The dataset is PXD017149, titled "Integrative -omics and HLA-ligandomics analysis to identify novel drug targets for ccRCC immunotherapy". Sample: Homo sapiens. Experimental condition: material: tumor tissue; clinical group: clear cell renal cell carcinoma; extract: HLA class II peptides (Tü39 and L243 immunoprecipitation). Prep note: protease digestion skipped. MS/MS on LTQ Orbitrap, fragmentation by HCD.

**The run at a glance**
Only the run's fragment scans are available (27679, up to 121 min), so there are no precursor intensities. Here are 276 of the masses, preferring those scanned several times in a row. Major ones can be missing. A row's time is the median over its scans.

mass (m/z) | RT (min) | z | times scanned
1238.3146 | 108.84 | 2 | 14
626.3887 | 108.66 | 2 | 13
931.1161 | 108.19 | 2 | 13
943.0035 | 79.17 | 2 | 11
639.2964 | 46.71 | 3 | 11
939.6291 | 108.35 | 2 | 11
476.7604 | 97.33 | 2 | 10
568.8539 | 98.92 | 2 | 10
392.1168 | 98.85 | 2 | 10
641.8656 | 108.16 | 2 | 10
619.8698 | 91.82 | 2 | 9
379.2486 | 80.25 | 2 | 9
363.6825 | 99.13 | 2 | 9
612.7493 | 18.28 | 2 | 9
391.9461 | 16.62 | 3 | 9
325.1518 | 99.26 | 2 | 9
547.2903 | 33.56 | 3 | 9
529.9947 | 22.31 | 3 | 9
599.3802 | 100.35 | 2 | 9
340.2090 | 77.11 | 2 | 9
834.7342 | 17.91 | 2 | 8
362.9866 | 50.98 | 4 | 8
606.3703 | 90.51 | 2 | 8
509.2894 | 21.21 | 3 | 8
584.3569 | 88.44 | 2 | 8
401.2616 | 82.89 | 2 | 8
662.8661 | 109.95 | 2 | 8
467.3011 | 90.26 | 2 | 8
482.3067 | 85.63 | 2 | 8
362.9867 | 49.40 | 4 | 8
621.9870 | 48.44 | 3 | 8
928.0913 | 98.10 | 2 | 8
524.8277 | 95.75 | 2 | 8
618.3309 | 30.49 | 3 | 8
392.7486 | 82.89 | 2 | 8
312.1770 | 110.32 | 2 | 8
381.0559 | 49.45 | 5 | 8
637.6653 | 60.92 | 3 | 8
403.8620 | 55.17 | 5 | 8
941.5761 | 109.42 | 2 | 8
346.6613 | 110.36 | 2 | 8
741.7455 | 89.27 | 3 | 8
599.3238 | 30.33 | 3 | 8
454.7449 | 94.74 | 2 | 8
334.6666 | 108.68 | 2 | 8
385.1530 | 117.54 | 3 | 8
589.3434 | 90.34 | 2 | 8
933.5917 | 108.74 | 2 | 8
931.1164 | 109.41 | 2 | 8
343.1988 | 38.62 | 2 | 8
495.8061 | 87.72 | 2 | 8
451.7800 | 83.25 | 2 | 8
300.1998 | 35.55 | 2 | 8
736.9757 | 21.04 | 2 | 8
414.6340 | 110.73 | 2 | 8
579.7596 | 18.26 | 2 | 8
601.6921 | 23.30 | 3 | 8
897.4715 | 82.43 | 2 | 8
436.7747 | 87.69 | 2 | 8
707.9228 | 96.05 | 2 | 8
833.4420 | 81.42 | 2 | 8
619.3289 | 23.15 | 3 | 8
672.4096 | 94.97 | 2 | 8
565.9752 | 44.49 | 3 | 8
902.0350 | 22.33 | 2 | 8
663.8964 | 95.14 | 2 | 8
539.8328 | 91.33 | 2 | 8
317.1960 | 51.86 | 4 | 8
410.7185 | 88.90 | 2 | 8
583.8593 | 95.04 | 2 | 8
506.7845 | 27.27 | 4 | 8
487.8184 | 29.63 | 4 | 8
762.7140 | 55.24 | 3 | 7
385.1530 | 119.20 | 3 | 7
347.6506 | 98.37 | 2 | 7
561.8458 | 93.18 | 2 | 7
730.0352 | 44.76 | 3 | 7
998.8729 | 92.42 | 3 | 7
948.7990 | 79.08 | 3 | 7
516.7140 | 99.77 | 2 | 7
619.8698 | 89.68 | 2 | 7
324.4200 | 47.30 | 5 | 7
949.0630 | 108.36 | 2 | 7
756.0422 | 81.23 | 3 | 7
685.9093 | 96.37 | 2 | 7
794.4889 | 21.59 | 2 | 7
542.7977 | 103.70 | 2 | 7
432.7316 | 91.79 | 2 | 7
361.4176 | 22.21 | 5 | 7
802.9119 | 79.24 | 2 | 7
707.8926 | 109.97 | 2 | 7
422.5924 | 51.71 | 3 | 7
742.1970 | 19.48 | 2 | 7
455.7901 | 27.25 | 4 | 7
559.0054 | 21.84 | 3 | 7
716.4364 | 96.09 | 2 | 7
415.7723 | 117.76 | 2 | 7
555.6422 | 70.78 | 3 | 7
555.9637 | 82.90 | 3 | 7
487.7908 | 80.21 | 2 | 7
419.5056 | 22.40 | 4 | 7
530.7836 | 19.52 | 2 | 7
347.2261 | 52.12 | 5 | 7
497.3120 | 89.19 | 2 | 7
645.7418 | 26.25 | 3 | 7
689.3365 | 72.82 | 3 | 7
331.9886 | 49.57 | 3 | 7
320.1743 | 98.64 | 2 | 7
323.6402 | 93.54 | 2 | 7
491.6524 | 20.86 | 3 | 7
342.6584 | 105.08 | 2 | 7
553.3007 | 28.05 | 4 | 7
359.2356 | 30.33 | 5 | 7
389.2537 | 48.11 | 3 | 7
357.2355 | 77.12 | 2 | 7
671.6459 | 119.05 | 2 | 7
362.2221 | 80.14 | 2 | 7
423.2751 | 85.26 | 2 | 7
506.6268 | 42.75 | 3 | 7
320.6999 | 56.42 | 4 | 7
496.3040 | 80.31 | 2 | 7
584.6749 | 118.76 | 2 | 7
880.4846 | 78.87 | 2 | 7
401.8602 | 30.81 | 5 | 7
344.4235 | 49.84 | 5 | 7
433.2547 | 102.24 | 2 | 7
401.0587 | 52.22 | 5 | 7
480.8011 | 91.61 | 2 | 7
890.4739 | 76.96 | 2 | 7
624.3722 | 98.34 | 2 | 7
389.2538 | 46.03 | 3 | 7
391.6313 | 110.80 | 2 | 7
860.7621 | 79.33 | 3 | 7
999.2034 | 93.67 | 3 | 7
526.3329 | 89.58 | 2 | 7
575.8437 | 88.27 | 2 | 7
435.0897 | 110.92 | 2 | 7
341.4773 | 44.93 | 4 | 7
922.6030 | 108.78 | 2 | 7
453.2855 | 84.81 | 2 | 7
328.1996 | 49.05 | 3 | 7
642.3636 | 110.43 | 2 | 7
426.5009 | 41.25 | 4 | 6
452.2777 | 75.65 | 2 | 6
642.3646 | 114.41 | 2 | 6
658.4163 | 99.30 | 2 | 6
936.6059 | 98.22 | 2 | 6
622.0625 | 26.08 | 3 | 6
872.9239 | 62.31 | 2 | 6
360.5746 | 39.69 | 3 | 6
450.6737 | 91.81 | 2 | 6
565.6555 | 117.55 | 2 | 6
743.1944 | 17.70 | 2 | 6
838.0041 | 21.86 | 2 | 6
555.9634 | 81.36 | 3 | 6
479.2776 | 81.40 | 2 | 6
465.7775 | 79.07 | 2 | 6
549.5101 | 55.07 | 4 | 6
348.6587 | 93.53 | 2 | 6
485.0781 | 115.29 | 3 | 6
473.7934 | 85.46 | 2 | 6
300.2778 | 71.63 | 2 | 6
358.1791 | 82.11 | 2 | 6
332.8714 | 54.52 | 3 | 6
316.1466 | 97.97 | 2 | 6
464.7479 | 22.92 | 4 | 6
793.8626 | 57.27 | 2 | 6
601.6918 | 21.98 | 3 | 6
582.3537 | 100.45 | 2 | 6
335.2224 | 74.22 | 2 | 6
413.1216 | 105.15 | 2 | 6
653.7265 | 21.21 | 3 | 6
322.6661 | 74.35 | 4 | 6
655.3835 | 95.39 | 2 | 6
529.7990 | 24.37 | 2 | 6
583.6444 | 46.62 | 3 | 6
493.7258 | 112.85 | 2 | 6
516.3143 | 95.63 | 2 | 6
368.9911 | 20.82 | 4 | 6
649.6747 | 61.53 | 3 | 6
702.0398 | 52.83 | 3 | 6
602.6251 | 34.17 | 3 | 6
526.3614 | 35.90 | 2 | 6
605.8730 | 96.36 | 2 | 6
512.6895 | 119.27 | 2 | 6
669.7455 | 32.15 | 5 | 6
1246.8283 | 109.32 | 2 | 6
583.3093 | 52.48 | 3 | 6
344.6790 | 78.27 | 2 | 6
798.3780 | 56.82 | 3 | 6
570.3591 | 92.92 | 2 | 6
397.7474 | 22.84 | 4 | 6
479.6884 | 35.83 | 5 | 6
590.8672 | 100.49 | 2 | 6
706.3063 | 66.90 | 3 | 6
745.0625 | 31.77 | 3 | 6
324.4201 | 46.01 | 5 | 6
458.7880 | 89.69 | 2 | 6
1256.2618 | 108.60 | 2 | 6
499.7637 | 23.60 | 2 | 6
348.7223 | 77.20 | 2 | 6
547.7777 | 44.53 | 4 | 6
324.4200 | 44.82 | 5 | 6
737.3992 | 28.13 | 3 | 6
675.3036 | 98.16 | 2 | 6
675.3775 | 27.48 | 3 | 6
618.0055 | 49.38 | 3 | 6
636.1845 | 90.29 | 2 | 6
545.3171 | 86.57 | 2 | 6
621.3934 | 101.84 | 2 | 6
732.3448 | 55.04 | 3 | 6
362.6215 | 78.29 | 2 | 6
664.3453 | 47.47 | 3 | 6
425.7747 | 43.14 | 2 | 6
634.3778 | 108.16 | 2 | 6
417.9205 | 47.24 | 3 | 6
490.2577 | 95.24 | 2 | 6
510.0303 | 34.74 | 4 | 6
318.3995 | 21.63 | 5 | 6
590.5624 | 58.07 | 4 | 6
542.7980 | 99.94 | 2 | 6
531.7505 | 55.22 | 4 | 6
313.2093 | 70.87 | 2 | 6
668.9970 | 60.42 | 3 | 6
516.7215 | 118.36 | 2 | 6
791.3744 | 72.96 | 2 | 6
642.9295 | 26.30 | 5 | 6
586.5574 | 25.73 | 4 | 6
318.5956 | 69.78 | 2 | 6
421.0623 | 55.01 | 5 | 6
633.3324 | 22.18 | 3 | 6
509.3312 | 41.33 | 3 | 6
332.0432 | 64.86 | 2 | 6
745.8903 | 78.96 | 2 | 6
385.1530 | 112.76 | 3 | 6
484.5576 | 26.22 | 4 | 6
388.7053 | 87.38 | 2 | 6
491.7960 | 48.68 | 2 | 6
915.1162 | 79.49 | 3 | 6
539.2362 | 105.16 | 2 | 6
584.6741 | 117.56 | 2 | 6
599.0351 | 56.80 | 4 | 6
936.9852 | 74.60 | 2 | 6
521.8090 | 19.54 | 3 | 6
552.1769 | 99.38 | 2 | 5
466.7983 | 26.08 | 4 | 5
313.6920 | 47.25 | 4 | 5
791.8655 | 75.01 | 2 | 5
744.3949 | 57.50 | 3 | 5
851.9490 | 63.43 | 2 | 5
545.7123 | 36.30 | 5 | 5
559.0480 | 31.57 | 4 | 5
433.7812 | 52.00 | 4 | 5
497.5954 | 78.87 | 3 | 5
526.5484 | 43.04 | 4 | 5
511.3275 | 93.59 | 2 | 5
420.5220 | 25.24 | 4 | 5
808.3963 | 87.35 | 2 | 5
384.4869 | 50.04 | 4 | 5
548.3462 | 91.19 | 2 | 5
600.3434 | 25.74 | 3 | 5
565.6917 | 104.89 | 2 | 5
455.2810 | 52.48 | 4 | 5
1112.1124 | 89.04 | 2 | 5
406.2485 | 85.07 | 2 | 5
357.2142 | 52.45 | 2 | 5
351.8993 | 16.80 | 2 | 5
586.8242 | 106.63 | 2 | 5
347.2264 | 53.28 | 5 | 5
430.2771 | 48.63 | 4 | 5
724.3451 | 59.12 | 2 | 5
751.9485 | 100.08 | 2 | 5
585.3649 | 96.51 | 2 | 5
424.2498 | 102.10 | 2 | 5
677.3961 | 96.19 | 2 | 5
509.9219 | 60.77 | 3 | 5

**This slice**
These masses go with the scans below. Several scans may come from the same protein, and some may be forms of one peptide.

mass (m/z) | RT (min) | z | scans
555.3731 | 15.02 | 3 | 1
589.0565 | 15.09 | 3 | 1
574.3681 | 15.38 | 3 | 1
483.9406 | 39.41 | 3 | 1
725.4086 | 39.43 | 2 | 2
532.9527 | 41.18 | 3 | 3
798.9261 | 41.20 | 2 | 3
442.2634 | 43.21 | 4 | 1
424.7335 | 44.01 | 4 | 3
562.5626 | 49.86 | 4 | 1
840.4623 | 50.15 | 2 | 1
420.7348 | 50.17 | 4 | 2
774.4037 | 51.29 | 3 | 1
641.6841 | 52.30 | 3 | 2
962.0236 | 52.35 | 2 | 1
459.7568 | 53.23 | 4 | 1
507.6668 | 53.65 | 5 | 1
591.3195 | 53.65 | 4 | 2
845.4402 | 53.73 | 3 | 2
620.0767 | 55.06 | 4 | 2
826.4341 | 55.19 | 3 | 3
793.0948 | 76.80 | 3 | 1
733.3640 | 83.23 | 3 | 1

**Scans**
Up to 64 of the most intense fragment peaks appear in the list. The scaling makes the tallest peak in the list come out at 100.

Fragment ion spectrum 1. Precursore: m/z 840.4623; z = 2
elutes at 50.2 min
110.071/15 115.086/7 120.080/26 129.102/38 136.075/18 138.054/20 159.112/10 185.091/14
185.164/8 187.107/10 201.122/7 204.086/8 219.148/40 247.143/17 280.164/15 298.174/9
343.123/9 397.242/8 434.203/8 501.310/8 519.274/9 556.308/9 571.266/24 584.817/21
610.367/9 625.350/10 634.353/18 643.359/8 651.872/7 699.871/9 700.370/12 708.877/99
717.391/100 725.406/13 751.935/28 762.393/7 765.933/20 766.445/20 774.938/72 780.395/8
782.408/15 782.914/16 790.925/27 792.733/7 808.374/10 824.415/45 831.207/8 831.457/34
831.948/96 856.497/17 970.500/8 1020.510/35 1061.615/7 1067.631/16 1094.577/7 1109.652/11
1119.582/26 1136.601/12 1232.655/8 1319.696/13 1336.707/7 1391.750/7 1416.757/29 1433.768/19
Possible identities:
- VFPSIVGRPRHQGVM	confident, 99%
From: Actin, cytoplasmic 2 (ACTG1, P63261) (or a close relative)
Fragment ions:
m/z 110.071: imm(H)
m/z 120.080: imm(F)
m/z 185.091: int. PS
m/z 201.122: int. SI
m/z 219.148: a2
m/z 247.143: b2
m/z 280.164: int. PSI-H2O
m/z 298.174: int. PSI
m/z 397.242: int. PSIV
m/z 434.203: y4
m/z 519.274: y9 2+
m/z 571.266: y5
m/z 610.367: int. PSIVGR
m/z 625.350: y11 2+
m/z 708.877: y13-NH3 2+
m/z 717.391: y13 2+
m/z 765.933: b14 2+
m/z 782.408: y14-NH3 2+
m/z 782.914: y14-NH3 2+ M+1
m/z 790.925: y14 2+
m/z 824.415: y7
m/z 831.457: precursor-H2O 2+
m/z 831.948: precursor-NH3 2+
m/z 856.497: b8
m/z 1020.510: y9-NH3
m/z 1109.652: b10
m/z 1119.582: y10-NH3
m/z 1136.601: y10
m/z 1232.655: y11-NH3
m/z 1319.696: y12-NH3
m/z 1336.707: y12
m/z 1416.757: y13-NH3
m/z 1433.768: y13

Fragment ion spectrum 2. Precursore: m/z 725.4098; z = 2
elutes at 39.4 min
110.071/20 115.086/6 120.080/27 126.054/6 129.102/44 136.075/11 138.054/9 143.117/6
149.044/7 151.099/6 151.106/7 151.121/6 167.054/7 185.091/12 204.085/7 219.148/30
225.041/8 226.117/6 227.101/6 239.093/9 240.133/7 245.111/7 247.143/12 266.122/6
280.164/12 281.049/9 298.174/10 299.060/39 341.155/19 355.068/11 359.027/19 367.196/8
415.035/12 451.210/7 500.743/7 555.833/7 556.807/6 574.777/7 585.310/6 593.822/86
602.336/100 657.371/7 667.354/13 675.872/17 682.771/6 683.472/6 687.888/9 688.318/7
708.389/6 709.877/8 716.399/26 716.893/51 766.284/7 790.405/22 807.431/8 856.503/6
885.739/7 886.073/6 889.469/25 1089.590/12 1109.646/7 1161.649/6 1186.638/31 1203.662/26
Against scan 1, this peptide measures about 230.11 Da lighter. Shared peaks include scan 1's b2, b8 and b10. Moved by the same mass, divided by the ion's charge: that scan's y5 to 341.155 (y3 here), y13 to 1203.662 (y11 here), y13 2+ to 602.336 (y11 2+ here), y14 2+ to 675.872 (y12 2+ here).
Possible identities:
- VFPSIVGRPRHQG	confident, 99%
From: Actin, cytoplasmic 2 (ACTG1, P63261) (or a close relative)
Fragment ions:
m/z 110.071: imm(H)
m/z 120.080: imm(F)
m/z 185.091: int. PS
m/z 219.148: a2
m/z 247.143: b2
m/z 266.122: int. HQ
m/z 280.164: int. PSI-H2O
m/z 298.174: int. PSI
m/z 341.155: y3
m/z 367.196: y6-NH3 2+
m/z 593.822: y11-NH3 2+
m/z 602.336: y11 2+
m/z 667.354: y12-NH3 2+
m/z 675.872: y12 2+
m/z 687.888: b12 2+
m/z 716.399: precursor-H2O 2+
m/z 716.893: precursor-NH3 2+
m/z 790.405: y7-NH3
m/z 807.431: y7
m/z 856.503: b8
m/z 889.469: y8-NH3
m/z 1089.590: y10-NH3
m/z 1109.646: b10
m/z 1186.638: y11-NH3
m/z 1203.662: y11

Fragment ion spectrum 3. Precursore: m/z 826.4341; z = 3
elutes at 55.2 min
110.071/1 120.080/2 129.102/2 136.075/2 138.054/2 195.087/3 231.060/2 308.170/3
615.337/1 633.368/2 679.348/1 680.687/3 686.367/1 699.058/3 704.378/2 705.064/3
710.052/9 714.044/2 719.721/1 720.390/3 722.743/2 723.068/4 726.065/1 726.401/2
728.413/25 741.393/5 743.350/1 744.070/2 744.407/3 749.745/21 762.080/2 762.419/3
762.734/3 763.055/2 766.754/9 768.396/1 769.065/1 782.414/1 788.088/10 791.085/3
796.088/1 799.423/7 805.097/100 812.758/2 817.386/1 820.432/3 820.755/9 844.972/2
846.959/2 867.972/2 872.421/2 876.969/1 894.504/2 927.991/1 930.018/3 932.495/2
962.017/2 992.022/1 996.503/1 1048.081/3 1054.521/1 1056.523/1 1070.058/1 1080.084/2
Possible identities:
- DDAPRAVFPSIVGRPRHQGVM(ox)VG	probable, 90%
From: Actin, cytoplasmic 2 (ACTG1, P63261) (or a close relative)
Fragment ions:
m/z 110.071: imm(H)
m/z 120.080: imm(F)
m/z 231.060: b2
m/z 679.348: y7-CH4SO
m/z 726.065: y20 3+
m/z 726.401: y20 3+ M+1
m/z 741.393: b14 2+
m/z 743.350: y7
m/z 749.745: y21 3+
m/z 788.088: y22 3+
m/z 805.097: precursor-CH4SO 3+
m/z 820.432: precursor-H2O 3+
m/z 820.755: precursor-NH3 3+
m/z 844.972: y16-CH4SO 2+
m/z 867.972: b16 2+
m/z 872.421: b8
m/z 876.969: y16 2+
m/z 927.991: b17-NH3 2+
m/z 930.018: y18-CH4SO 2+
m/z 962.017: y18 2+
m/z 992.022: b18-NH3 2+
m/z 996.503: y9
m/z 1056.523: b10
m/z 1070.058: b20-NH3 2+
m/z 1080.084: y20-NH3 2+

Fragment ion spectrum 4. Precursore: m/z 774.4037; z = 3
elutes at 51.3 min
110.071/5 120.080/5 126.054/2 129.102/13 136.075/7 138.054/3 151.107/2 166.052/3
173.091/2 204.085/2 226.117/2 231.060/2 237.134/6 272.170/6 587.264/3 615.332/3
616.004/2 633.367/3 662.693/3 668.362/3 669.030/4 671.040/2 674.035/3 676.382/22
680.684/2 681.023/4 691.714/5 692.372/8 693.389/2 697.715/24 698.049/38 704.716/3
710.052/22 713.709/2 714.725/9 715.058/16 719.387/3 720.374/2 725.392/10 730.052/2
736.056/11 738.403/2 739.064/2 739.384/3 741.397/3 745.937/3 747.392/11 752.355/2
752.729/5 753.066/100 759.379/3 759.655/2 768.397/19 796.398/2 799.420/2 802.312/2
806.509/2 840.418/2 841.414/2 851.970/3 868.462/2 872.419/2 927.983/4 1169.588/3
Compared with scan 3, this peptide measures about 156.09 Da lighter. Recurring here: that scan's b2, b8 and b14 2+. Shifted by that mass, divided by the ion's charge: scan 3's y7 to 587.264 (y5 here), y9 to 840.418 (y7 here), y20 3+ to 674.035 (y18 3+ here), y21 3+ to 697.715 (y19 3+ here), y22 3+ to 736.056 (y20 3+ here).
Possible identities:
- DDAPRAVFPSIVGRPRHQGVM(ox)	probable, 90%
From: Actin, cytoplasmic 2 (ACTG1, P63261) (or a close relative)
Fragment ions:
m/z 110.071: imm(H)
m/z 120.080: imm(F)
m/z 166.052: y1
m/z 231.060: b2
m/z 587.264: y5
m/z 668.362: y12-NH3 2+
m/z 674.035: y18 3+
m/z 693.389: y13-CH4SO 2+
m/z 697.715: y19 3+
m/z 698.049: y19 3+ M+1
m/z 725.392: y13 2+
m/z 736.056: y20 3+
m/z 741.397: b14 2+
m/z 753.066: precursor-CH4SO 3+
m/z 768.397: precursor-H2O 3+
m/z 840.418: y7
m/z 872.419: b8
m/z 927.983: b17-NH3 2+
m/z 1169.588: b11

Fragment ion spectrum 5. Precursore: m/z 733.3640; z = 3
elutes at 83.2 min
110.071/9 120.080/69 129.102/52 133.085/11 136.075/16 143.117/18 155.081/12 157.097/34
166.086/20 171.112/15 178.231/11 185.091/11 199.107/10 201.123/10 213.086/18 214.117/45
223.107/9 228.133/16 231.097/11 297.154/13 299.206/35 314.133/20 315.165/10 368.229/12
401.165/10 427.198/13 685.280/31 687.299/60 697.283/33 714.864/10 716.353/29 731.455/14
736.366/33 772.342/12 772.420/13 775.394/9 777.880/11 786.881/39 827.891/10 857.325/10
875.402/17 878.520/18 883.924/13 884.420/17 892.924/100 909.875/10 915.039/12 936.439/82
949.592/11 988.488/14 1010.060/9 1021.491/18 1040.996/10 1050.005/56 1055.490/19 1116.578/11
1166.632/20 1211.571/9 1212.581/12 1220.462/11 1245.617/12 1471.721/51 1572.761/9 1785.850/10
Possible identities:
- VGGLSPDTPEEKIREYFGGF	confident, 99%
From: Heterogeneous nuclear ribonucleoprotein D0 (HNRNPD, Q14103)
Fragment ions:
m/z 120.080: imm(F)
m/z 129.102: a2
m/z 136.075: imm(Y)
m/z 143.117: int. GL-CO
m/z 157.097: b2
m/z 166.086: y1
m/z 171.112: int. GL
m/z 185.091: int. SP
m/z 199.107: int. TP
m/z 201.123: int. LS
m/z 213.086: int. PD
m/z 214.117: b3
m/z 223.107: y2
m/z 228.133: int. GGL
m/z 314.133: int. PDT
m/z 315.165: int. GGLS
m/z 401.165: int. SPDT
m/z 427.198: y4
m/z 736.366: y12 2+
m/z 777.880: y13-H2O 2+
m/z 786.881: y13 2+
m/z 875.402: y7
m/z 883.924: y15-H2O 2+
m/z 884.420: y15-NH3 2+
m/z 892.924: y15 2+
m/z 936.439: y16 2+
m/z 988.488: y8
m/z 1021.491: y18 2+
m/z 1040.996: y19-H2O 2+
m/z 1050.005: y19 2+
m/z 1116.578: y9
m/z 1245.617: y10
m/z 1471.721: y12
m/z 1572.761: y13

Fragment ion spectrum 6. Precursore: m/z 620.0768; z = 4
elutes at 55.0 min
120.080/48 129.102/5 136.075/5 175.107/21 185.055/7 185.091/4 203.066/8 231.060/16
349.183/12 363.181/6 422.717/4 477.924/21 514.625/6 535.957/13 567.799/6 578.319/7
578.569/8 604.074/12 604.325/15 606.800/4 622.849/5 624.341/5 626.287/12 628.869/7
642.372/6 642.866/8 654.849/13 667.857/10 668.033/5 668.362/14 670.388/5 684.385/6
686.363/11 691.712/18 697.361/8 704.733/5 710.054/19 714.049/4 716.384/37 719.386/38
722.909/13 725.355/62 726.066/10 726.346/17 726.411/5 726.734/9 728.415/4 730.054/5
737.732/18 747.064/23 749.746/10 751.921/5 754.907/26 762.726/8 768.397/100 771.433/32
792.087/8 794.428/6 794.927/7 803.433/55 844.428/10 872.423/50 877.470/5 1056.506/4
Same neutral mass as scan 3, in a different charge state and at about the same time. Recurring here: that scan's b2, b8, b10, y20 3+ and y21 3+.
Possible identities:
- DDAPRAVFPSIVGRPRHQGVM(ox)VG	confident, 99%
From: Actin, cytoplasmic 2 (ACTG1, P63261) (or a close relative)
Fragment ions:
m/z 120.080: imm(F)
m/z 175.107: y2
m/z 185.091: int. PS
m/z 203.066: a2
m/z 231.060: b2
m/z 363.181: b7 2+
m/z 535.957: y15 3+
m/z 604.074: precursor-CH4SO 4+
m/z 604.325: precursor-CH4SO 4+ M+1
m/z 622.849: y12-CH4SO 2+
m/z 626.287: b6
m/z 654.849: y12 2+
m/z 686.363: b19 3+
m/z 697.361: a7
m/z 719.386: b20 3+
m/z 722.909: y14-CH4SO 2+
m/z 725.355: b7
m/z 726.066: y20 3+
m/z 749.746: y21 3+
m/z 754.907: y14 2+
m/z 768.397: b21 3+
m/z 771.433: y15-CH4SO 2+
m/z 794.428: y15-H2O 2+
m/z 794.927: y15-NH3 2+
m/z 803.433: y15 2+
m/z 844.428: a8
m/z 872.423: b8
m/z 1056.506: b10

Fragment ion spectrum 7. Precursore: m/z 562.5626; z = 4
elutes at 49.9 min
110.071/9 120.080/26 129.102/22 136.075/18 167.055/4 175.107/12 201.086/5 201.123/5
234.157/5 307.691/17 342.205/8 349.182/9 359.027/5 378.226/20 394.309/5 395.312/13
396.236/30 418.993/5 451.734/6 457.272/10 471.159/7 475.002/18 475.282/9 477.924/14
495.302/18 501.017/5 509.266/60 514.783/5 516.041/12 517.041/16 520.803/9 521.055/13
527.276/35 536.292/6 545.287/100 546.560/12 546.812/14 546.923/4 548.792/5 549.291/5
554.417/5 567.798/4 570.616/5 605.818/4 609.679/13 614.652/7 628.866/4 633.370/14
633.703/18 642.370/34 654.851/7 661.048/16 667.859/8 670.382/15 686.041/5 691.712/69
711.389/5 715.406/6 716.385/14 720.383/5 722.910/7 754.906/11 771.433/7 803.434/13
Against scan 6, the neutral mass is about 230.06 Da lighter. Recurring here: scan 6's y2, y12 2+, y14 2+ and y15 2+. Moved by the same mass, divided by the ion's charge: scan 6's b6 to 396.236 (b4 here), b7 to 495.302 (b5 here), b8 to 642.370 (b6 here), b19 3+ to 609.679 (b17 3+ here), b21 3+ to 691.712 (b19 3+ here).
Possible identities:
- APRAVFPSIVGRPRHQGVM(ox)VG	probable, 90%
From: Actin, cytoplasmic 2 (ACTG1, P63261) (or a close relative)
Fragment ions:
m/z 110.071: imm(H)
m/z 120.080: imm(F)
m/z 175.107: y2
m/z 378.226: b4-H2O
m/z 396.236: b4
m/z 495.302: b5
m/z 546.560: precursor-CH4SO 4+
m/z 546.812: precursor-CH4SO 4+ M+1
m/z 609.679: b17 3+
m/z 642.370: b6
m/z 654.851: y12 2+
m/z 691.712: b19 3+
m/z 711.389: y13 2+
m/z 722.910: y14-CH4SO 2+
m/z 754.906: y14 2+
m/z 771.433: y15-CH4SO 2+
m/z 803.434: y15 2+

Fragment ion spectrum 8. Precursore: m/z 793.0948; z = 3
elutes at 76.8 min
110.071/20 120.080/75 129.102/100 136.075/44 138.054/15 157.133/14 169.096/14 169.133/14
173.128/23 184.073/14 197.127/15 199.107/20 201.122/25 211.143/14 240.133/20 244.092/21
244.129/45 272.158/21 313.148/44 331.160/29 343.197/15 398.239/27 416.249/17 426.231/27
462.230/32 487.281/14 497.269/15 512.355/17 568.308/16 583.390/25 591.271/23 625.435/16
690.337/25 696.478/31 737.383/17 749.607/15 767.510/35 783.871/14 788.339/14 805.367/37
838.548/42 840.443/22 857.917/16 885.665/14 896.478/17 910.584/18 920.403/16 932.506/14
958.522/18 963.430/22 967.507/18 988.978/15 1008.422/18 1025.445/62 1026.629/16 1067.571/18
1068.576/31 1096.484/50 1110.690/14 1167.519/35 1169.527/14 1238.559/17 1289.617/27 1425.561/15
Possible identities:
- SGVSLAALKKALAAAGYDVEKNNS	confident, 99%
From: Histone H1.4 (H1-4, P10412) (or a close relative)
Fragment ions:
m/z 136.075: imm(Y)
m/z 244.129: b3
m/z 272.158: int. SLA
m/z 313.148: b4-H2O
m/z 331.160: b4
m/z 343.197: int. SLAA
m/z 426.231: b5-H2O
m/z 462.230: y4
m/z 497.269: b6-H2O
m/z 568.308: b7-H2O
m/z 591.271: y5
m/z 690.337: y6
m/z 788.339: y7-NH3
m/z 805.367: y7
m/z 896.478: y17 2+
m/z 958.522: b20 2+
m/z 967.507: y19 2+
m/z 1008.422: y9-NH3
m/z 1025.445: y9
m/z 1026.629: b11
m/z 1067.571: y21 2+
m/z 1096.484: y10
m/z 1167.519: y11
m/z 1238.559: y12

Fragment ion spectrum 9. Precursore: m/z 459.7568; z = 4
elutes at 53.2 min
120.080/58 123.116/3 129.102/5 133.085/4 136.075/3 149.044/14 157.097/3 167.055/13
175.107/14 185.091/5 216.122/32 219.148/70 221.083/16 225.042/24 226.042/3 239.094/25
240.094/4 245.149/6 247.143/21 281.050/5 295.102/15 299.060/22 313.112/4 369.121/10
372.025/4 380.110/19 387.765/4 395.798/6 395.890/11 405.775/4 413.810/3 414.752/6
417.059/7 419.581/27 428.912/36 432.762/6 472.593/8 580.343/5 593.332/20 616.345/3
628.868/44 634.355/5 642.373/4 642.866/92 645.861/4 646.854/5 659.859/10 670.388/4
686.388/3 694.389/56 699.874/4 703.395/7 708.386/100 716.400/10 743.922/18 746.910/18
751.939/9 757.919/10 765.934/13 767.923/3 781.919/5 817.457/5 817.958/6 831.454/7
Compared with scan 1, this peptide measures about 156.09 Da heavier. The peaks in common include that scan's b2 and b14 2+. Moved by the same mass, divided by the ion's charge: scan 1's y11 2+ to 703.395 (y13 2+ here).
Possible identities:
- VFPSIVGRPRHQGVMVG	probable, 90%
From: Actin, cytoplasmic 2 (ACTG1, P63261) (or a close relative)
Fragment ions:
m/z 120.080: imm(F)
m/z 157.097: y2-H2O
m/z 175.107: y2
m/z 219.148: a2
m/z 247.143: b2
m/z 646.854: y12 2+
m/z 703.395: y13 2+
m/z 716.400: b13 2+
m/z 746.910: y14 2+
m/z 765.934: b14 2+
m/z 831.454: b15 2+

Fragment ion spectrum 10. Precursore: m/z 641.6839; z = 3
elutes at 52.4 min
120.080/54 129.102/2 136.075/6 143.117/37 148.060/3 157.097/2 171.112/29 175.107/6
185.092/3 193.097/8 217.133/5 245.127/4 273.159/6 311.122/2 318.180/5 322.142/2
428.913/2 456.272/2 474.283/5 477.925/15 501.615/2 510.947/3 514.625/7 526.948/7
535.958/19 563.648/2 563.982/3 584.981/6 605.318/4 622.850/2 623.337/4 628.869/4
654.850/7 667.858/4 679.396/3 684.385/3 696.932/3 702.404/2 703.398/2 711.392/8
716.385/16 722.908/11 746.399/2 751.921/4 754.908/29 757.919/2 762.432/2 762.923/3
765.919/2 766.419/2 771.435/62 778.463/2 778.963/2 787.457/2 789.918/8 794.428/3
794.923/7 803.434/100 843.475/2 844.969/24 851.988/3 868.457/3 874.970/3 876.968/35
Relative to scan 7, the neutral mass is about 324.19 Da lighter. Shared peaks include that scan's y2, y12 2+, y13 2+, y14 2+ and y15 2+. Moved by the same mass: scan 7's b5 to 171.112 (b2 here), b6 to 318.180 (b3 here).
Possible identities:
- AVFPSIVGRPRHQGVM(ox)VG	confident, 99%
From: Actin, cytoplasmic 2 (ACTG1, P63261) (or a close relative)
Fragment ions:
m/z 120.080: imm(F)
m/z 143.117: a2
m/z 157.097: y2-H2O
m/z 171.112: b2
m/z 175.107: y2
m/z 185.092: int. PS
m/z 217.133: int. FP-CO
m/z 245.127: int. FP
m/z 318.180: b3
m/z 322.142: y3
m/z 535.958: y15 3+
m/z 584.981: y16 3+
m/z 605.318: y11 2+
m/z 622.850: y12-CH4SO 2+
m/z 654.850: y12 2+
m/z 679.396: y13-CH4SO 2+
m/z 711.392: y13 2+
m/z 722.908: y14-CH4SO 2+
m/z 746.399: y14-NH3 2+
m/z 751.921: b14 2+
m/z 754.908: y14 2+
m/z 771.435: b8
m/z 794.428: y15-H2O 2+
m/z 794.923: y15-NH3 2+
m/z 803.434: y15 2+
m/z 844.969: y16-CH4SO 2+
m/z 868.457: y16-NH3 2+
m/z 874.970: b16 2+
m/z 876.968: y16 2+

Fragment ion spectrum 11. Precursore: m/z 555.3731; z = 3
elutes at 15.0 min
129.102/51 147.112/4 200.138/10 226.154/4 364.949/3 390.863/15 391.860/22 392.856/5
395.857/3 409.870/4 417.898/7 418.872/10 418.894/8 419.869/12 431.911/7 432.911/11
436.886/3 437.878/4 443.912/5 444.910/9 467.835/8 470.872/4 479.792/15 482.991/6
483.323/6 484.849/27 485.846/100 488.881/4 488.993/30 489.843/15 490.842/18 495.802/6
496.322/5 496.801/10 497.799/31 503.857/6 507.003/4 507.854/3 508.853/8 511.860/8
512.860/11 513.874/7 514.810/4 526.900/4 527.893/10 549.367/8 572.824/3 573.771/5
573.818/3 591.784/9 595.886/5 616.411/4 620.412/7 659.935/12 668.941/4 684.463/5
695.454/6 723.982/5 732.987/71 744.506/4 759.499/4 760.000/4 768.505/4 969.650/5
Possible identities:
- AKPKAAKPKKAAAKKK	confident, 99%
From: Histone H1.4 (H1-4, P10412)
Fragment ions:
m/z 129.102: y1-H2O
m/z 147.112: y1
m/z 200.138: b2
m/z 488.993: y14 3+
m/z 496.322: b5
m/z 549.367: precursor-H2O 3+
m/z 595.886: b12 2+
m/z 616.411: y6
m/z 620.412: y12 2+
m/z 684.463: y13 2+
m/z 695.454: b7
m/z 732.987: y14 2+
m/z 744.506: y7
m/z 759.499: b15 2+
m/z 760.000: b15 2+ M+1
m/z 969.650: y9

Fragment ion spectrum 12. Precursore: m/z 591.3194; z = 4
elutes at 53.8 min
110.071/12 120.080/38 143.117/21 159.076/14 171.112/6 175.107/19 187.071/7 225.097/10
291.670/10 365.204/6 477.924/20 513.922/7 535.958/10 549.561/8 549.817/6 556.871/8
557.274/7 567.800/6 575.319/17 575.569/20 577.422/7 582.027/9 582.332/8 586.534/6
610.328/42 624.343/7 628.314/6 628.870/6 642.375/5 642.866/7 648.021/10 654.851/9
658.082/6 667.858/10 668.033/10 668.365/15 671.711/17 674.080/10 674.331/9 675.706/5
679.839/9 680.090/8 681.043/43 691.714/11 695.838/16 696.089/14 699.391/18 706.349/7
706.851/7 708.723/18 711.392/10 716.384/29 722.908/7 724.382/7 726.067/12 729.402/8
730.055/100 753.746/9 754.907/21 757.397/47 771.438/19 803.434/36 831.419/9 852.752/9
Relative to scan 7, the neutral mass is about 115.03 Da heavier. Shared peaks include that scan's y2, y12 2+, y13 2+, y14 2+ and y15 2+. Shifted by that mass, divided by the ion's charge: that scan's b5 to 610.328 (b6 here), b6 to 757.397 (b7 here), b17 3+ to 648.021 (b18 3+ here), b19 3+ to 730.055 (b20 3+ here).
Possible identities:
- DAPRAVFPSIVGRPRHQGVM(ox)VG	probable, 90%
From: Actin, cytoplasmic 2 (ACTG1, P63261) (or a close relative)
Fragment ions:
m/z 110.071: imm(H)
m/z 120.080: imm(F)
m/z 143.117: int. AV-CO
m/z 159.076: a2
m/z 171.112: int. AV
m/z 175.107: y2
m/z 187.071: b2
m/z 535.958: y15 3+
m/z 575.319: precursor-CH4SO 4+
m/z 575.569: precursor-CH4SO 4+ M+1
m/z 582.332: a6
m/z 610.328: b6
m/z 648.021: b18 3+
m/z 654.851: y12 2+
m/z 681.043: b19 3+
m/z 711.392: y13 2+
m/z 722.908: y14-CH4SO 2+
m/z 726.067: y20 3+
m/z 729.402: a7
m/z 730.055: b20 3+
m/z 754.907: y14 2+
m/z 757.397: b7
m/z 771.438: y15-CH4SO 2+
m/z 803.434: y15 2+

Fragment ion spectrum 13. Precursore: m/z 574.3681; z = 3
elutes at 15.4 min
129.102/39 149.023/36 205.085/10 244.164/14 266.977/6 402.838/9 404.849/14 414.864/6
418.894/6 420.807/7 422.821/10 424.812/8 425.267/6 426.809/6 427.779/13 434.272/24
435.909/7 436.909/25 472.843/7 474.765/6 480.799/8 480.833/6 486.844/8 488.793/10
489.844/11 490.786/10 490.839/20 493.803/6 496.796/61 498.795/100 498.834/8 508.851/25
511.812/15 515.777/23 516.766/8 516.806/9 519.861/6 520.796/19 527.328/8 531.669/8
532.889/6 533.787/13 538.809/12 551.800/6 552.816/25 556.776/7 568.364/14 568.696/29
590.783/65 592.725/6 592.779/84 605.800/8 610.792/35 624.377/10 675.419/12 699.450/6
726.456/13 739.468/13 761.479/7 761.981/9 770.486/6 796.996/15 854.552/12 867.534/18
Possible identities:
- KAGAAKAKKPAGAAKKPK	probable, 90%
- KKAGAAKAKKPAGAAKKP	unlikely, 5%
The evidence is split between these peptides.
From: Histone H1.4 (H1-4, P10412)
Fragment ions (best match):
m/z 129.102: y1-H2O
m/z 244.164: y2
m/z 427.779: b9 2+
m/z 434.272: y9 2+
m/z 527.328: b6
m/z 531.669: y17 3+
m/z 568.364: precursor-H2O 3+
m/z 568.696: precursor-NH3 3+
m/z 675.419: b15 2+
m/z 699.450: y7
m/z 726.456: b8
m/z 739.468: b16 2+
m/z 761.479: y16 2+
m/z 761.981: y16 2+ M+1
m/z 770.486: y8
m/z 796.996: y17 2+
m/z 854.552: b9
m/z 867.534: y9

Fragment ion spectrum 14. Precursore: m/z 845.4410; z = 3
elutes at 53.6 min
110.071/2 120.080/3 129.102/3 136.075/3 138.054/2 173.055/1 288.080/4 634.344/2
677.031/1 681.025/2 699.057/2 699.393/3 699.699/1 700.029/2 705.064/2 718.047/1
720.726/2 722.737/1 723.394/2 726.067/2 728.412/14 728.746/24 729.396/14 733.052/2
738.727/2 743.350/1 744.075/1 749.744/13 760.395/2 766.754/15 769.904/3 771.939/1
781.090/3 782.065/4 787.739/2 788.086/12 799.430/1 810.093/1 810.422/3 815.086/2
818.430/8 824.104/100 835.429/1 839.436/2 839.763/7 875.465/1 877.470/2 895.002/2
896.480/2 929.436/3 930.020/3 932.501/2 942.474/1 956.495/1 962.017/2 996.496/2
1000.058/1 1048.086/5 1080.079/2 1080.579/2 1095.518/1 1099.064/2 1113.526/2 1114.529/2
Relative to scan 3, the neutral mass is about 57.02 Da heavier. Recurring here: scan 3's y7, y9, y18 2+, y21 3+ and y22 3+. Moved by the same mass, divided by the ion's charge: scan 3's b2 to 288.080 (b3 here), b8 to 929.436 (b9 here), b10 to 1113.526 (b11 here), b14 2+ to 769.904 (b15 2+ here), b16 2+ to 896.480 (b17 2+ here).
Possible identities:
- GDDAPRAVFPSIVGRPRHQGVM(ox)VG	probable, 90%
From: Actin, cytoplasmic 2 (ACTG1, P63261) (or a close relative)
Fragment ions:
m/z 110.071: imm(H)
m/z 120.080: imm(F)
m/z 173.055: b2
m/z 288.080: b3
m/z 743.350: y7
m/z 749.744: y21 3+
m/z 769.904: b15 2+
m/z 788.086: y22 3+
m/z 818.430: b16 2+
m/z 824.104: precursor-CH4SO 3+
m/z 839.436: precursor-H2O 3+
m/z 839.763: precursor-NH3 3+
m/z 896.480: b17 2+
m/z 929.436: b9
m/z 930.020: y18-CH4SO 2+
m/z 932.501: y9-CH4SO
m/z 956.495: b18-NH3 2+
m/z 962.017: y18 2+
m/z 996.496: y9
m/z 1080.079: y20-NH3 2+
m/z 1080.579: y20-NH3 2+ M+1
m/z 1095.518: b11-H2O
m/z 1113.526: b11
m/z 1114.529: b11 M+1

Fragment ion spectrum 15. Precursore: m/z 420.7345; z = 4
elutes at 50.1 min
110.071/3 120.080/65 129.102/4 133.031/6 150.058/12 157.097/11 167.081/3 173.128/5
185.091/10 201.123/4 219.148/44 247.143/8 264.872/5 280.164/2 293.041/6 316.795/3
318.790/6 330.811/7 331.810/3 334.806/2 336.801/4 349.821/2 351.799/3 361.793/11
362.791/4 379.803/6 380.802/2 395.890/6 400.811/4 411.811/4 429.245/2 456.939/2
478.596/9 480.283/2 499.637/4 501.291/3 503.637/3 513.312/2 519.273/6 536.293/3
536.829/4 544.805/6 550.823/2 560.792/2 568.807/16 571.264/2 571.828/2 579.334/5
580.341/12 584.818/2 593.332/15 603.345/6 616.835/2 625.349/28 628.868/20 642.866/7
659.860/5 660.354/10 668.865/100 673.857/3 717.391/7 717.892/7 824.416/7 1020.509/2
The same neutral mass as scan 1, in a different charge state and at about the same time. The peaks in common include that scan's b2, y5, y7, y9 2+, y11 2+ and y13 2+.
Possible identities:
- VFPSIVGRPRHQGVM	confident, 99%
From: Actin, cytoplasmic 2 (ACTG1, P63261) (or a close relative)
Fragment ions:
m/z 110.071: imm(H)
m/z 120.080: imm(F)
m/z 129.102: int. VG-CO
m/z 150.058: y1
m/z 157.097: int. VG
m/z 167.081: int. PS-H2O
m/z 173.128: int. SI-CO
m/z 185.091: int. PS
m/z 201.123: int. SI
m/z 219.148: a2
m/z 247.143: b2
m/z 478.596: y13 3+
m/z 519.273: y9 2+
m/z 568.807: y10 2+
m/z 571.264: y5
m/z 616.835: y11-NH3 2+
m/z 625.349: y11 2+
m/z 659.860: y12-H2O 2+
m/z 660.354: y12-NH3 2+
m/z 668.865: y12 2+
m/z 717.391: y13 2+
m/z 717.892: y13 2+ M+1
m/z 824.416: y7
m/z 1020.509: y9-NH3

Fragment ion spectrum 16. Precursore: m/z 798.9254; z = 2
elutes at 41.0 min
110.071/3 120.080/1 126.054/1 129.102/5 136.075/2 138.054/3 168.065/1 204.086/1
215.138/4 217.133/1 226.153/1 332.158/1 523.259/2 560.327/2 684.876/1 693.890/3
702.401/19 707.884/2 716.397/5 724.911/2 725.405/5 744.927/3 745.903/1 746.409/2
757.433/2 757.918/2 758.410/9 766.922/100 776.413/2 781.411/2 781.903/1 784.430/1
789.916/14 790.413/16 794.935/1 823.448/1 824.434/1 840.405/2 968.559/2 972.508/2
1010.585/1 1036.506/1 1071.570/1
Possible identities:
- FPSIVGRPRHQGVM(ox)	probable, 90%
From: Actin, cytoplasmic 2 (ACTG1, P63261) (or a close relative)
Fragment ions:
m/z 110.071: imm(H)
m/z 120.080: imm(F)
m/z 217.133: a2
m/z 332.158: b3
m/z 523.259: y5-CH4SO
m/z 707.884: b13-NH3 2+
m/z 716.397: b13 2+
m/z 757.433: b7
m/z 766.922: precursor-CH4SO 2+
m/z 776.413: y7-CH4SO
m/z 789.916: precursor-H2O 2+
m/z 790.413: precursor-NH3 2+
m/z 840.405: y7
m/z 1010.585: b9
m/z 1036.506: y9-NH3

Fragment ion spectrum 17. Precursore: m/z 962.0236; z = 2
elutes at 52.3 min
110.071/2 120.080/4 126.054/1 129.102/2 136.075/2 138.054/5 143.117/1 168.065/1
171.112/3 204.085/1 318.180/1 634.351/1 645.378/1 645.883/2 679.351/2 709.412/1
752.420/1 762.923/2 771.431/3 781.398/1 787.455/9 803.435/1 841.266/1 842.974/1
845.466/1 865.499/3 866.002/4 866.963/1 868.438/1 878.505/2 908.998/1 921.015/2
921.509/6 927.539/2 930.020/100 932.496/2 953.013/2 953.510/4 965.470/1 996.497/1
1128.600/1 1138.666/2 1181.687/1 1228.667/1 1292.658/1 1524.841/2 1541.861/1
Same neutral mass as scan 10, in a different charge state and at about the same time. Recurring here: scan 10's b2, b3, b8 and y15 2+.
Possible identities:
- AVFPSIVGRPRHQGVM(ox)VG	possible, 60%
From: Actin, cytoplasmic 2 (ACTG1, P63261) (or a close relative), if the peptide is right
Fragment ions:
m/z 110.071: imm(H)
m/z 120.080: imm(F)
m/z 143.117: a2
m/z 171.112: b2
m/z 318.180: b3
m/z 679.351: y7-CH4SO
m/z 771.431: b8
m/z 803.435: y15 2+
m/z 927.539: b9
m/z 930.020: precursor-CH4SO 2+
m/z 932.496: y9-CH4SO
m/z 953.013: precursor-H2O 2+
m/z 953.510: precursor-NH3 2+
m/z 996.497: y9
m/z 1541.861: y15-CH4SO

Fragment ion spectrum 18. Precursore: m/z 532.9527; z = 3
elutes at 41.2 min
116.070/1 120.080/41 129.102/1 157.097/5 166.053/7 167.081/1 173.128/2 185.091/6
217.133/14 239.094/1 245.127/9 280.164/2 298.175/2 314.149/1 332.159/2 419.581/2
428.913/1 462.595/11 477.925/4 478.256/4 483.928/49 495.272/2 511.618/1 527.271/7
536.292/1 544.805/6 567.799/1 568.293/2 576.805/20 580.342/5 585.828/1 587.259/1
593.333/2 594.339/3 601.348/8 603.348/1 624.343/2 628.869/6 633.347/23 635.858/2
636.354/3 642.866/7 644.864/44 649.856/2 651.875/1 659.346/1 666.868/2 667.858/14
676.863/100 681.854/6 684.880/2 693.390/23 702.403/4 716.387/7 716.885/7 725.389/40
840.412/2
Compared with scan 4, this peptide measures about 724.35 Da lighter. Recurring here: that scan's y1, y5, y7 and y13 2+.
Possible identities:
- FPSIVGRPRHQGVM(ox)	confident, 99%
From: Actin, cytoplasmic 2 (ACTG1, P63261) (or a close relative)
Fragment ions:
m/z 120.080: imm(F)
m/z 129.102: int. VG-CO
m/z 157.097: int. VG
m/z 166.053: y1
m/z 167.081: int. PS-H2O
m/z 185.091: int. PS
m/z 217.133: a2
m/z 245.127: b2
m/z 280.164: int. PSI-H2O
m/z 298.175: int. PSI
m/z 314.149: b3-H2O
m/z 332.159: b3
m/z 483.928: y13 3+
m/z 495.272: y9-CH4SO 2+
m/z 511.618: precursor-CH4SO 3+
m/z 527.271: y9 2+
m/z 544.805: y10-CH4SO 2+
m/z 568.293: y10-NH3 2+
m/z 576.805: y10 2+
m/z 587.259: y5
m/z 601.348: y11-CH4SO 2+
m/z 633.347: y11 2+
m/z 644.864: y12-CH4SO 2+
m/z 666.868: b12 2+
m/z 667.858: y12-H2O 2+
m/z 676.863: y12 2+
m/z 693.390: y13-CH4SO 2+
m/z 716.387: y13-H2O 2+
m/z 716.885: y13-H2O 2+ M+1
m/z 725.389: y13 2+
m/z 840.412: y7

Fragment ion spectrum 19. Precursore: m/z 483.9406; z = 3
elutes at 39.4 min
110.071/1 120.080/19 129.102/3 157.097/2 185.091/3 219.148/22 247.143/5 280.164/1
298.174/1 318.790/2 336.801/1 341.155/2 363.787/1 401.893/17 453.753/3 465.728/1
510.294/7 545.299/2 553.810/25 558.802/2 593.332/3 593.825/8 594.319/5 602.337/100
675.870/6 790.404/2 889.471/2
Same neutral mass as scan 2, at another charge and at about the same time. Shared peaks include scan 2's b2, y3, y11 2+ and y12 2+.
Possible identities:
- VFPSIVGRPRHQG	confident, 99%
From: Actin, cytoplasmic 2 (ACTG1, P63261) (or a close relative)
Fragment ions:
m/z 110.071: imm(H)
m/z 120.080: imm(F)
m/z 129.102: int. VG-CO
m/z 157.097: int. VG
m/z 185.091: int. PS
m/z 219.148: a2
m/z 247.143: b2
m/z 280.164: int. PSI-H2O
m/z 298.174: int. PSI
m/z 341.155: y3
m/z 401.893: y11 3+
m/z 453.753: y8 2+
m/z 510.294: y9 2+
m/z 545.299: y10-NH3 2+
m/z 553.810: y10 2+
m/z 593.332: y11-H2O 2+
m/z 593.825: y11-NH3 2+
m/z 602.337: y11 2+
m/z 675.870: y12 2+
m/z 790.404: y7-NH3
m/z 889.471: y8-NH3

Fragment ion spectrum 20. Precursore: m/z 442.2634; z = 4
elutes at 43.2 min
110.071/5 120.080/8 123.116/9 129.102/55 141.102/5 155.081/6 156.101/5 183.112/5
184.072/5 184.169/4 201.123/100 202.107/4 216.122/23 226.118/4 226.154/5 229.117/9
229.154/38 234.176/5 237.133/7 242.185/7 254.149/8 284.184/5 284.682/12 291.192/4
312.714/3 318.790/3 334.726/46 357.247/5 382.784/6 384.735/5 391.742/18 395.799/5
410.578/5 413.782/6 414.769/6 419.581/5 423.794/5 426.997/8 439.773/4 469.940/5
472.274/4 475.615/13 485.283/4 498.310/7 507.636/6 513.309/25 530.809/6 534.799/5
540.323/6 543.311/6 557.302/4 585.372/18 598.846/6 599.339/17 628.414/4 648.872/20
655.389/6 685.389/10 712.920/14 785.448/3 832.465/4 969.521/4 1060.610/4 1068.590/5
Possible identities:
- DIIKVHFKNKADKPL	confident, 99%
From: Coagulation factor V (F5, P12259)
Fragment ions:
m/z 110.071: imm(H)
m/z 120.080: imm(F)
m/z 201.123: a2
m/z 226.154: int. KP
m/z 229.117: b2
m/z 229.154: y2
m/z 237.133: int. VH
m/z 242.185: int. IK
m/z 357.247: y3
m/z 472.274: y4
m/z 475.615: y12 3+
m/z 530.809: y9 2+
m/z 543.311: y5
m/z 599.339: y10 2+
m/z 648.872: y11 2+
m/z 712.920: y12 2+
m/z 785.448: y7
m/z 1060.610: y9

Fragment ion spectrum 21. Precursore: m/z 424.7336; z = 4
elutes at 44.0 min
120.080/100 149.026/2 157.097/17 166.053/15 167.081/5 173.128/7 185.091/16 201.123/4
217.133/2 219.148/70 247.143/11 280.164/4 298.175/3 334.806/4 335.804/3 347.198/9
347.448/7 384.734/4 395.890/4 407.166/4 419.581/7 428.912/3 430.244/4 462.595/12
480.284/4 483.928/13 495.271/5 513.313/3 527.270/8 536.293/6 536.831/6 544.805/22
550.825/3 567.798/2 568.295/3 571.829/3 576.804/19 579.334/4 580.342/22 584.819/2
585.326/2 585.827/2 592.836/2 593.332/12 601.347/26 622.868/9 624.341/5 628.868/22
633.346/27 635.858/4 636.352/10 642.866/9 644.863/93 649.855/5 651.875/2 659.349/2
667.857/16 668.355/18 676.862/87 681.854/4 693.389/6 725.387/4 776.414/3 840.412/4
Compared with scan 1, this peptide measures about 16.00 Da heavier. Recurring here: scan 1's b2. Shifted by that mass, divided by the ion's charge: scan 1's y7 to 840.412, y9 2+ to 527.270, y11 2+ to 633.346, y13 2+ to 725.387.
Possible identities:
- VFPSIVGRPRHQGVM(ox)	confident, 99%
From: Actin, cytoplasmic 2 (ACTG1, P63261) (or a close relative)
Fragment ions:
m/z 120.080: imm(F)
m/z 157.097: int. VG
m/z 166.053: y1
m/z 167.081: int. PS-H2O
m/z 185.091: int. PS
m/z 201.123: y2-CH4SO
m/z 219.148: a2
m/z 247.143: b2
m/z 280.164: int. PSI-H2O
m/z 298.175: int. PSI
m/z 483.928: y13 3+
m/z 495.271: y9-CH4SO 2+
m/z 527.270: y9 2+
m/z 544.805: y10-CH4SO 2+
m/z 568.295: y10-NH3 2+
m/z 576.804: y10 2+
m/z 601.347: y11-CH4SO 2+
m/z 633.346: y11 2+
m/z 644.863: y12-CH4SO 2+
m/z 667.857: y12-H2O 2+
m/z 668.355: y12-NH3 2+
m/z 676.862: y12 2+
m/z 693.389: y13-CH4SO 2+
m/z 725.387: y13 2+
m/z 776.414: y7-CH4SO
m/z 840.412: y7

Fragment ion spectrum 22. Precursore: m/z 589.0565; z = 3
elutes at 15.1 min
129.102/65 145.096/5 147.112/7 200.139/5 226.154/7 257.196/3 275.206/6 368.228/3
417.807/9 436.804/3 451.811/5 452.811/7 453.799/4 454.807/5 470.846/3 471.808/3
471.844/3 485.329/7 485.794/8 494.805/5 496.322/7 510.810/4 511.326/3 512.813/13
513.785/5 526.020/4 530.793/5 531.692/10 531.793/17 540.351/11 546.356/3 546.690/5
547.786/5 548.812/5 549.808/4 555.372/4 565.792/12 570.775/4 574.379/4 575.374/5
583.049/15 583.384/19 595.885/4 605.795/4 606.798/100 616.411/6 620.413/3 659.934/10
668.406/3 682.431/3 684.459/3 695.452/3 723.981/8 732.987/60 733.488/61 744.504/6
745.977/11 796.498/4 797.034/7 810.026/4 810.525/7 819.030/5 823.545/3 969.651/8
Compared with scan 11, the neutral mass is about 101.05 Da heavier. Shared peaks include scan 11's y1, y6, y7, y9, y12 2+, y13 2+ and y14 2+. Shifted by that mass, divided by the ion's charge: that scan's b7 to 796.498 (b8 here), b15 2+ to 810.026 (b16 2+ here).
Possible identities:
- TAKPKAAKPKKAAAKKK	confident, 99%
From: Histone H1.4 (H1-4, P10412)
Fragment ions:
m/z 129.102: y1-H2O
m/z 145.096: a2
m/z 147.112: y1
m/z 257.196: y2-H2O
m/z 275.206: y2
m/z 368.228: int. PKAA
m/z 436.804: y8 2+
m/z 485.329: y9 2+
m/z 496.322: int. PKAAK
m/z 511.326: b10 2+
m/z 531.692: y15 3+
m/z 555.372: y16 3+
m/z 575.374: b11 2+
m/z 583.049: precursor-H2O 3+
m/z 583.384: precursor-H2O 3+ M+1
m/z 616.411: y6
m/z 620.413: y12 2+
m/z 668.406: b7
m/z 684.459: y13 2+
m/z 732.987: y14 2+
m/z 733.488: y14 2+ M+1
m/z 744.504: y7
m/z 745.977: b15 2+
m/z 796.498: b8
m/z 797.034: y15 2+
m/z 810.026: b16 2+
m/z 810.525: b16 2+ M+1
m/z 969.651: y9

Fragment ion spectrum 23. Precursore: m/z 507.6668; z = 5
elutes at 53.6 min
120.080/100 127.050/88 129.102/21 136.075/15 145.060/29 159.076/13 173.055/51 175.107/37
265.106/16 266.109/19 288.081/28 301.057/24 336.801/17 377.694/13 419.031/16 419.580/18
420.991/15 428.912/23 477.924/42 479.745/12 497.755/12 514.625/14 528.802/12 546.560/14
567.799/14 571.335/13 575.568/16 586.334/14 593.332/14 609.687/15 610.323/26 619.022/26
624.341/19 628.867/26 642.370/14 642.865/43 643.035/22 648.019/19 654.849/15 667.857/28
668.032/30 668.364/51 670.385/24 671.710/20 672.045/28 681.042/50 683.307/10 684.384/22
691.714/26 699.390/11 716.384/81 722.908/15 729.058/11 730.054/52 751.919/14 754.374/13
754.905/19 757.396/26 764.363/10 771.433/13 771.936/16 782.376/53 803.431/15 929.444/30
Same neutral mass as scan 14, at another charge and at about the same time. Shared peaks include scan 14's b2, b3 and b9.
Possible identities:
- GDDAPRAVFPSIVGRPRHQGVM(ox)VG	probable, 90%
From: Actin, cytoplasmic 2 (ACTG1, P63261) (or a close relative)
Fragment ions:
m/z 120.080: imm(F)
m/z 145.060: a2
m/z 173.055: b2
m/z 175.107: y2
m/z 288.081: b3
m/z 571.335: int. PRAVF
m/z 654.849: y12 2+
m/z 683.307: b7
m/z 722.908: y14-CH4SO 2+
m/z 754.905: y14 2+
m/z 764.363: b8-H2O
m/z 771.433: y15-CH4SO 2+
m/z 771.936: y15-CH4SO 2+ M+1
m/z 782.376: b8
m/z 803.431: y15 2+
m/z 929.444: b9

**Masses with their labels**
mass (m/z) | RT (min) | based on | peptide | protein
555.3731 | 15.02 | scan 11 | AKPKAAKPKKAAAKKK | H1-4
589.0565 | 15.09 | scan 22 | TAKPKAAKPKKAAAKKK | H1-4
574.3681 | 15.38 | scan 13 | KAGAAKAKKPAGAAKKPK | H1-4
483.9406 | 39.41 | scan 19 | VFPSIVGRPRHQG | ACTG1 (or a close relative)
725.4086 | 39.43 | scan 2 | VFPSIVGRPRHQG | ACTG1 (or a close relative)
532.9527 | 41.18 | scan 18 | FPSIVGRPRHQGVM(ox) | ACTG1 (or a close relative)
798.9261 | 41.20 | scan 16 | FPSIVGRPRHQGVM(ox) | ACTG1 (or a close relative)
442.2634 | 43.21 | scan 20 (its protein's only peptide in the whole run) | DIIKVHFKNKADKPL | F5 (rests on one peptide)
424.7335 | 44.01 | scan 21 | VFPSIVGRPRHQGVM(ox) | ACTG1 (or a close relative)
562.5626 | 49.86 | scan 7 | APRAVFPSIVGRPRHQGVM(ox)VG | ACTG1 (or a close relative)
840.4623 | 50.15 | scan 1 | VFPSIVGRPRHQGVM | ACTG1 (or a close relative)
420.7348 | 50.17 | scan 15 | VFPSIVGRPRHQGVM | ACTG1 (or a close relative)
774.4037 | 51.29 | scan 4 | DDAPRAVFPSIVGRPRHQGVM(ox) | ACTG1 (or a close relative)
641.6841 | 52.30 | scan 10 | AVFPSIVGRPRHQGVM(ox)VG | ACTG1 (or a close relative)
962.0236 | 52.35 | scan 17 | AVFPSIVGRPRHQGVM(ox)VG (uncertain) | ACTG1 (or a close relative), if the peptide is right
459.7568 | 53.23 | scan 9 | VFPSIVGRPRHQGVMVG | ACTG1 (or a close relative)
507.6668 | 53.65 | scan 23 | GDDAPRAVFPSIVGRPRHQGVM(ox)VG | ACTG1 (or a close relative)
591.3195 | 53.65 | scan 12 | DAPRAVFPSIVGRPRHQGVM(ox)VG | ACTG1 (or a close relative)
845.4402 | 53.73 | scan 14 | GDDAPRAVFPSIVGRPRHQGVM(ox)VG | ACTG1 (or a close relative)
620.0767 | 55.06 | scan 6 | DDAPRAVFPSIVGRPRHQGVM(ox)VG | ACTG1 (or a close relative)
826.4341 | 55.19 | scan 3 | DDAPRAVFPSIVGRPRHQGVM(ox)VG | ACTG1 (or a close relative)
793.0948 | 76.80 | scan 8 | SGVSLAALKKALAAAGYDVEKNNS | H1-4 (or a close relative)
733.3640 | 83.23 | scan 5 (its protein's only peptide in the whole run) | VGGLSPDTPEEKIREYFGGF | HNRNPD (rests on one peptide)

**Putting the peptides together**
- Scans 1, 2, 3, 4, 6, 7, 9, 10, 12, 14, 15, 16, 18, 19, 21 and 23: 10 peptides of Actin, cytoplasmic 2 (ACTG1, P63261). These scans cover residues 23-46 of its 375 residues. Each could also come from a close relative. Scan 17 may belong here too.
- Scans 8, 11, 13 and 22: 4 peptides of Histone H1.4 (H1-4, P10412). These scans cover residues 55-78, 122-139 and 203-219 of its 219 residues. 1 of the peptides could also come from a close relative.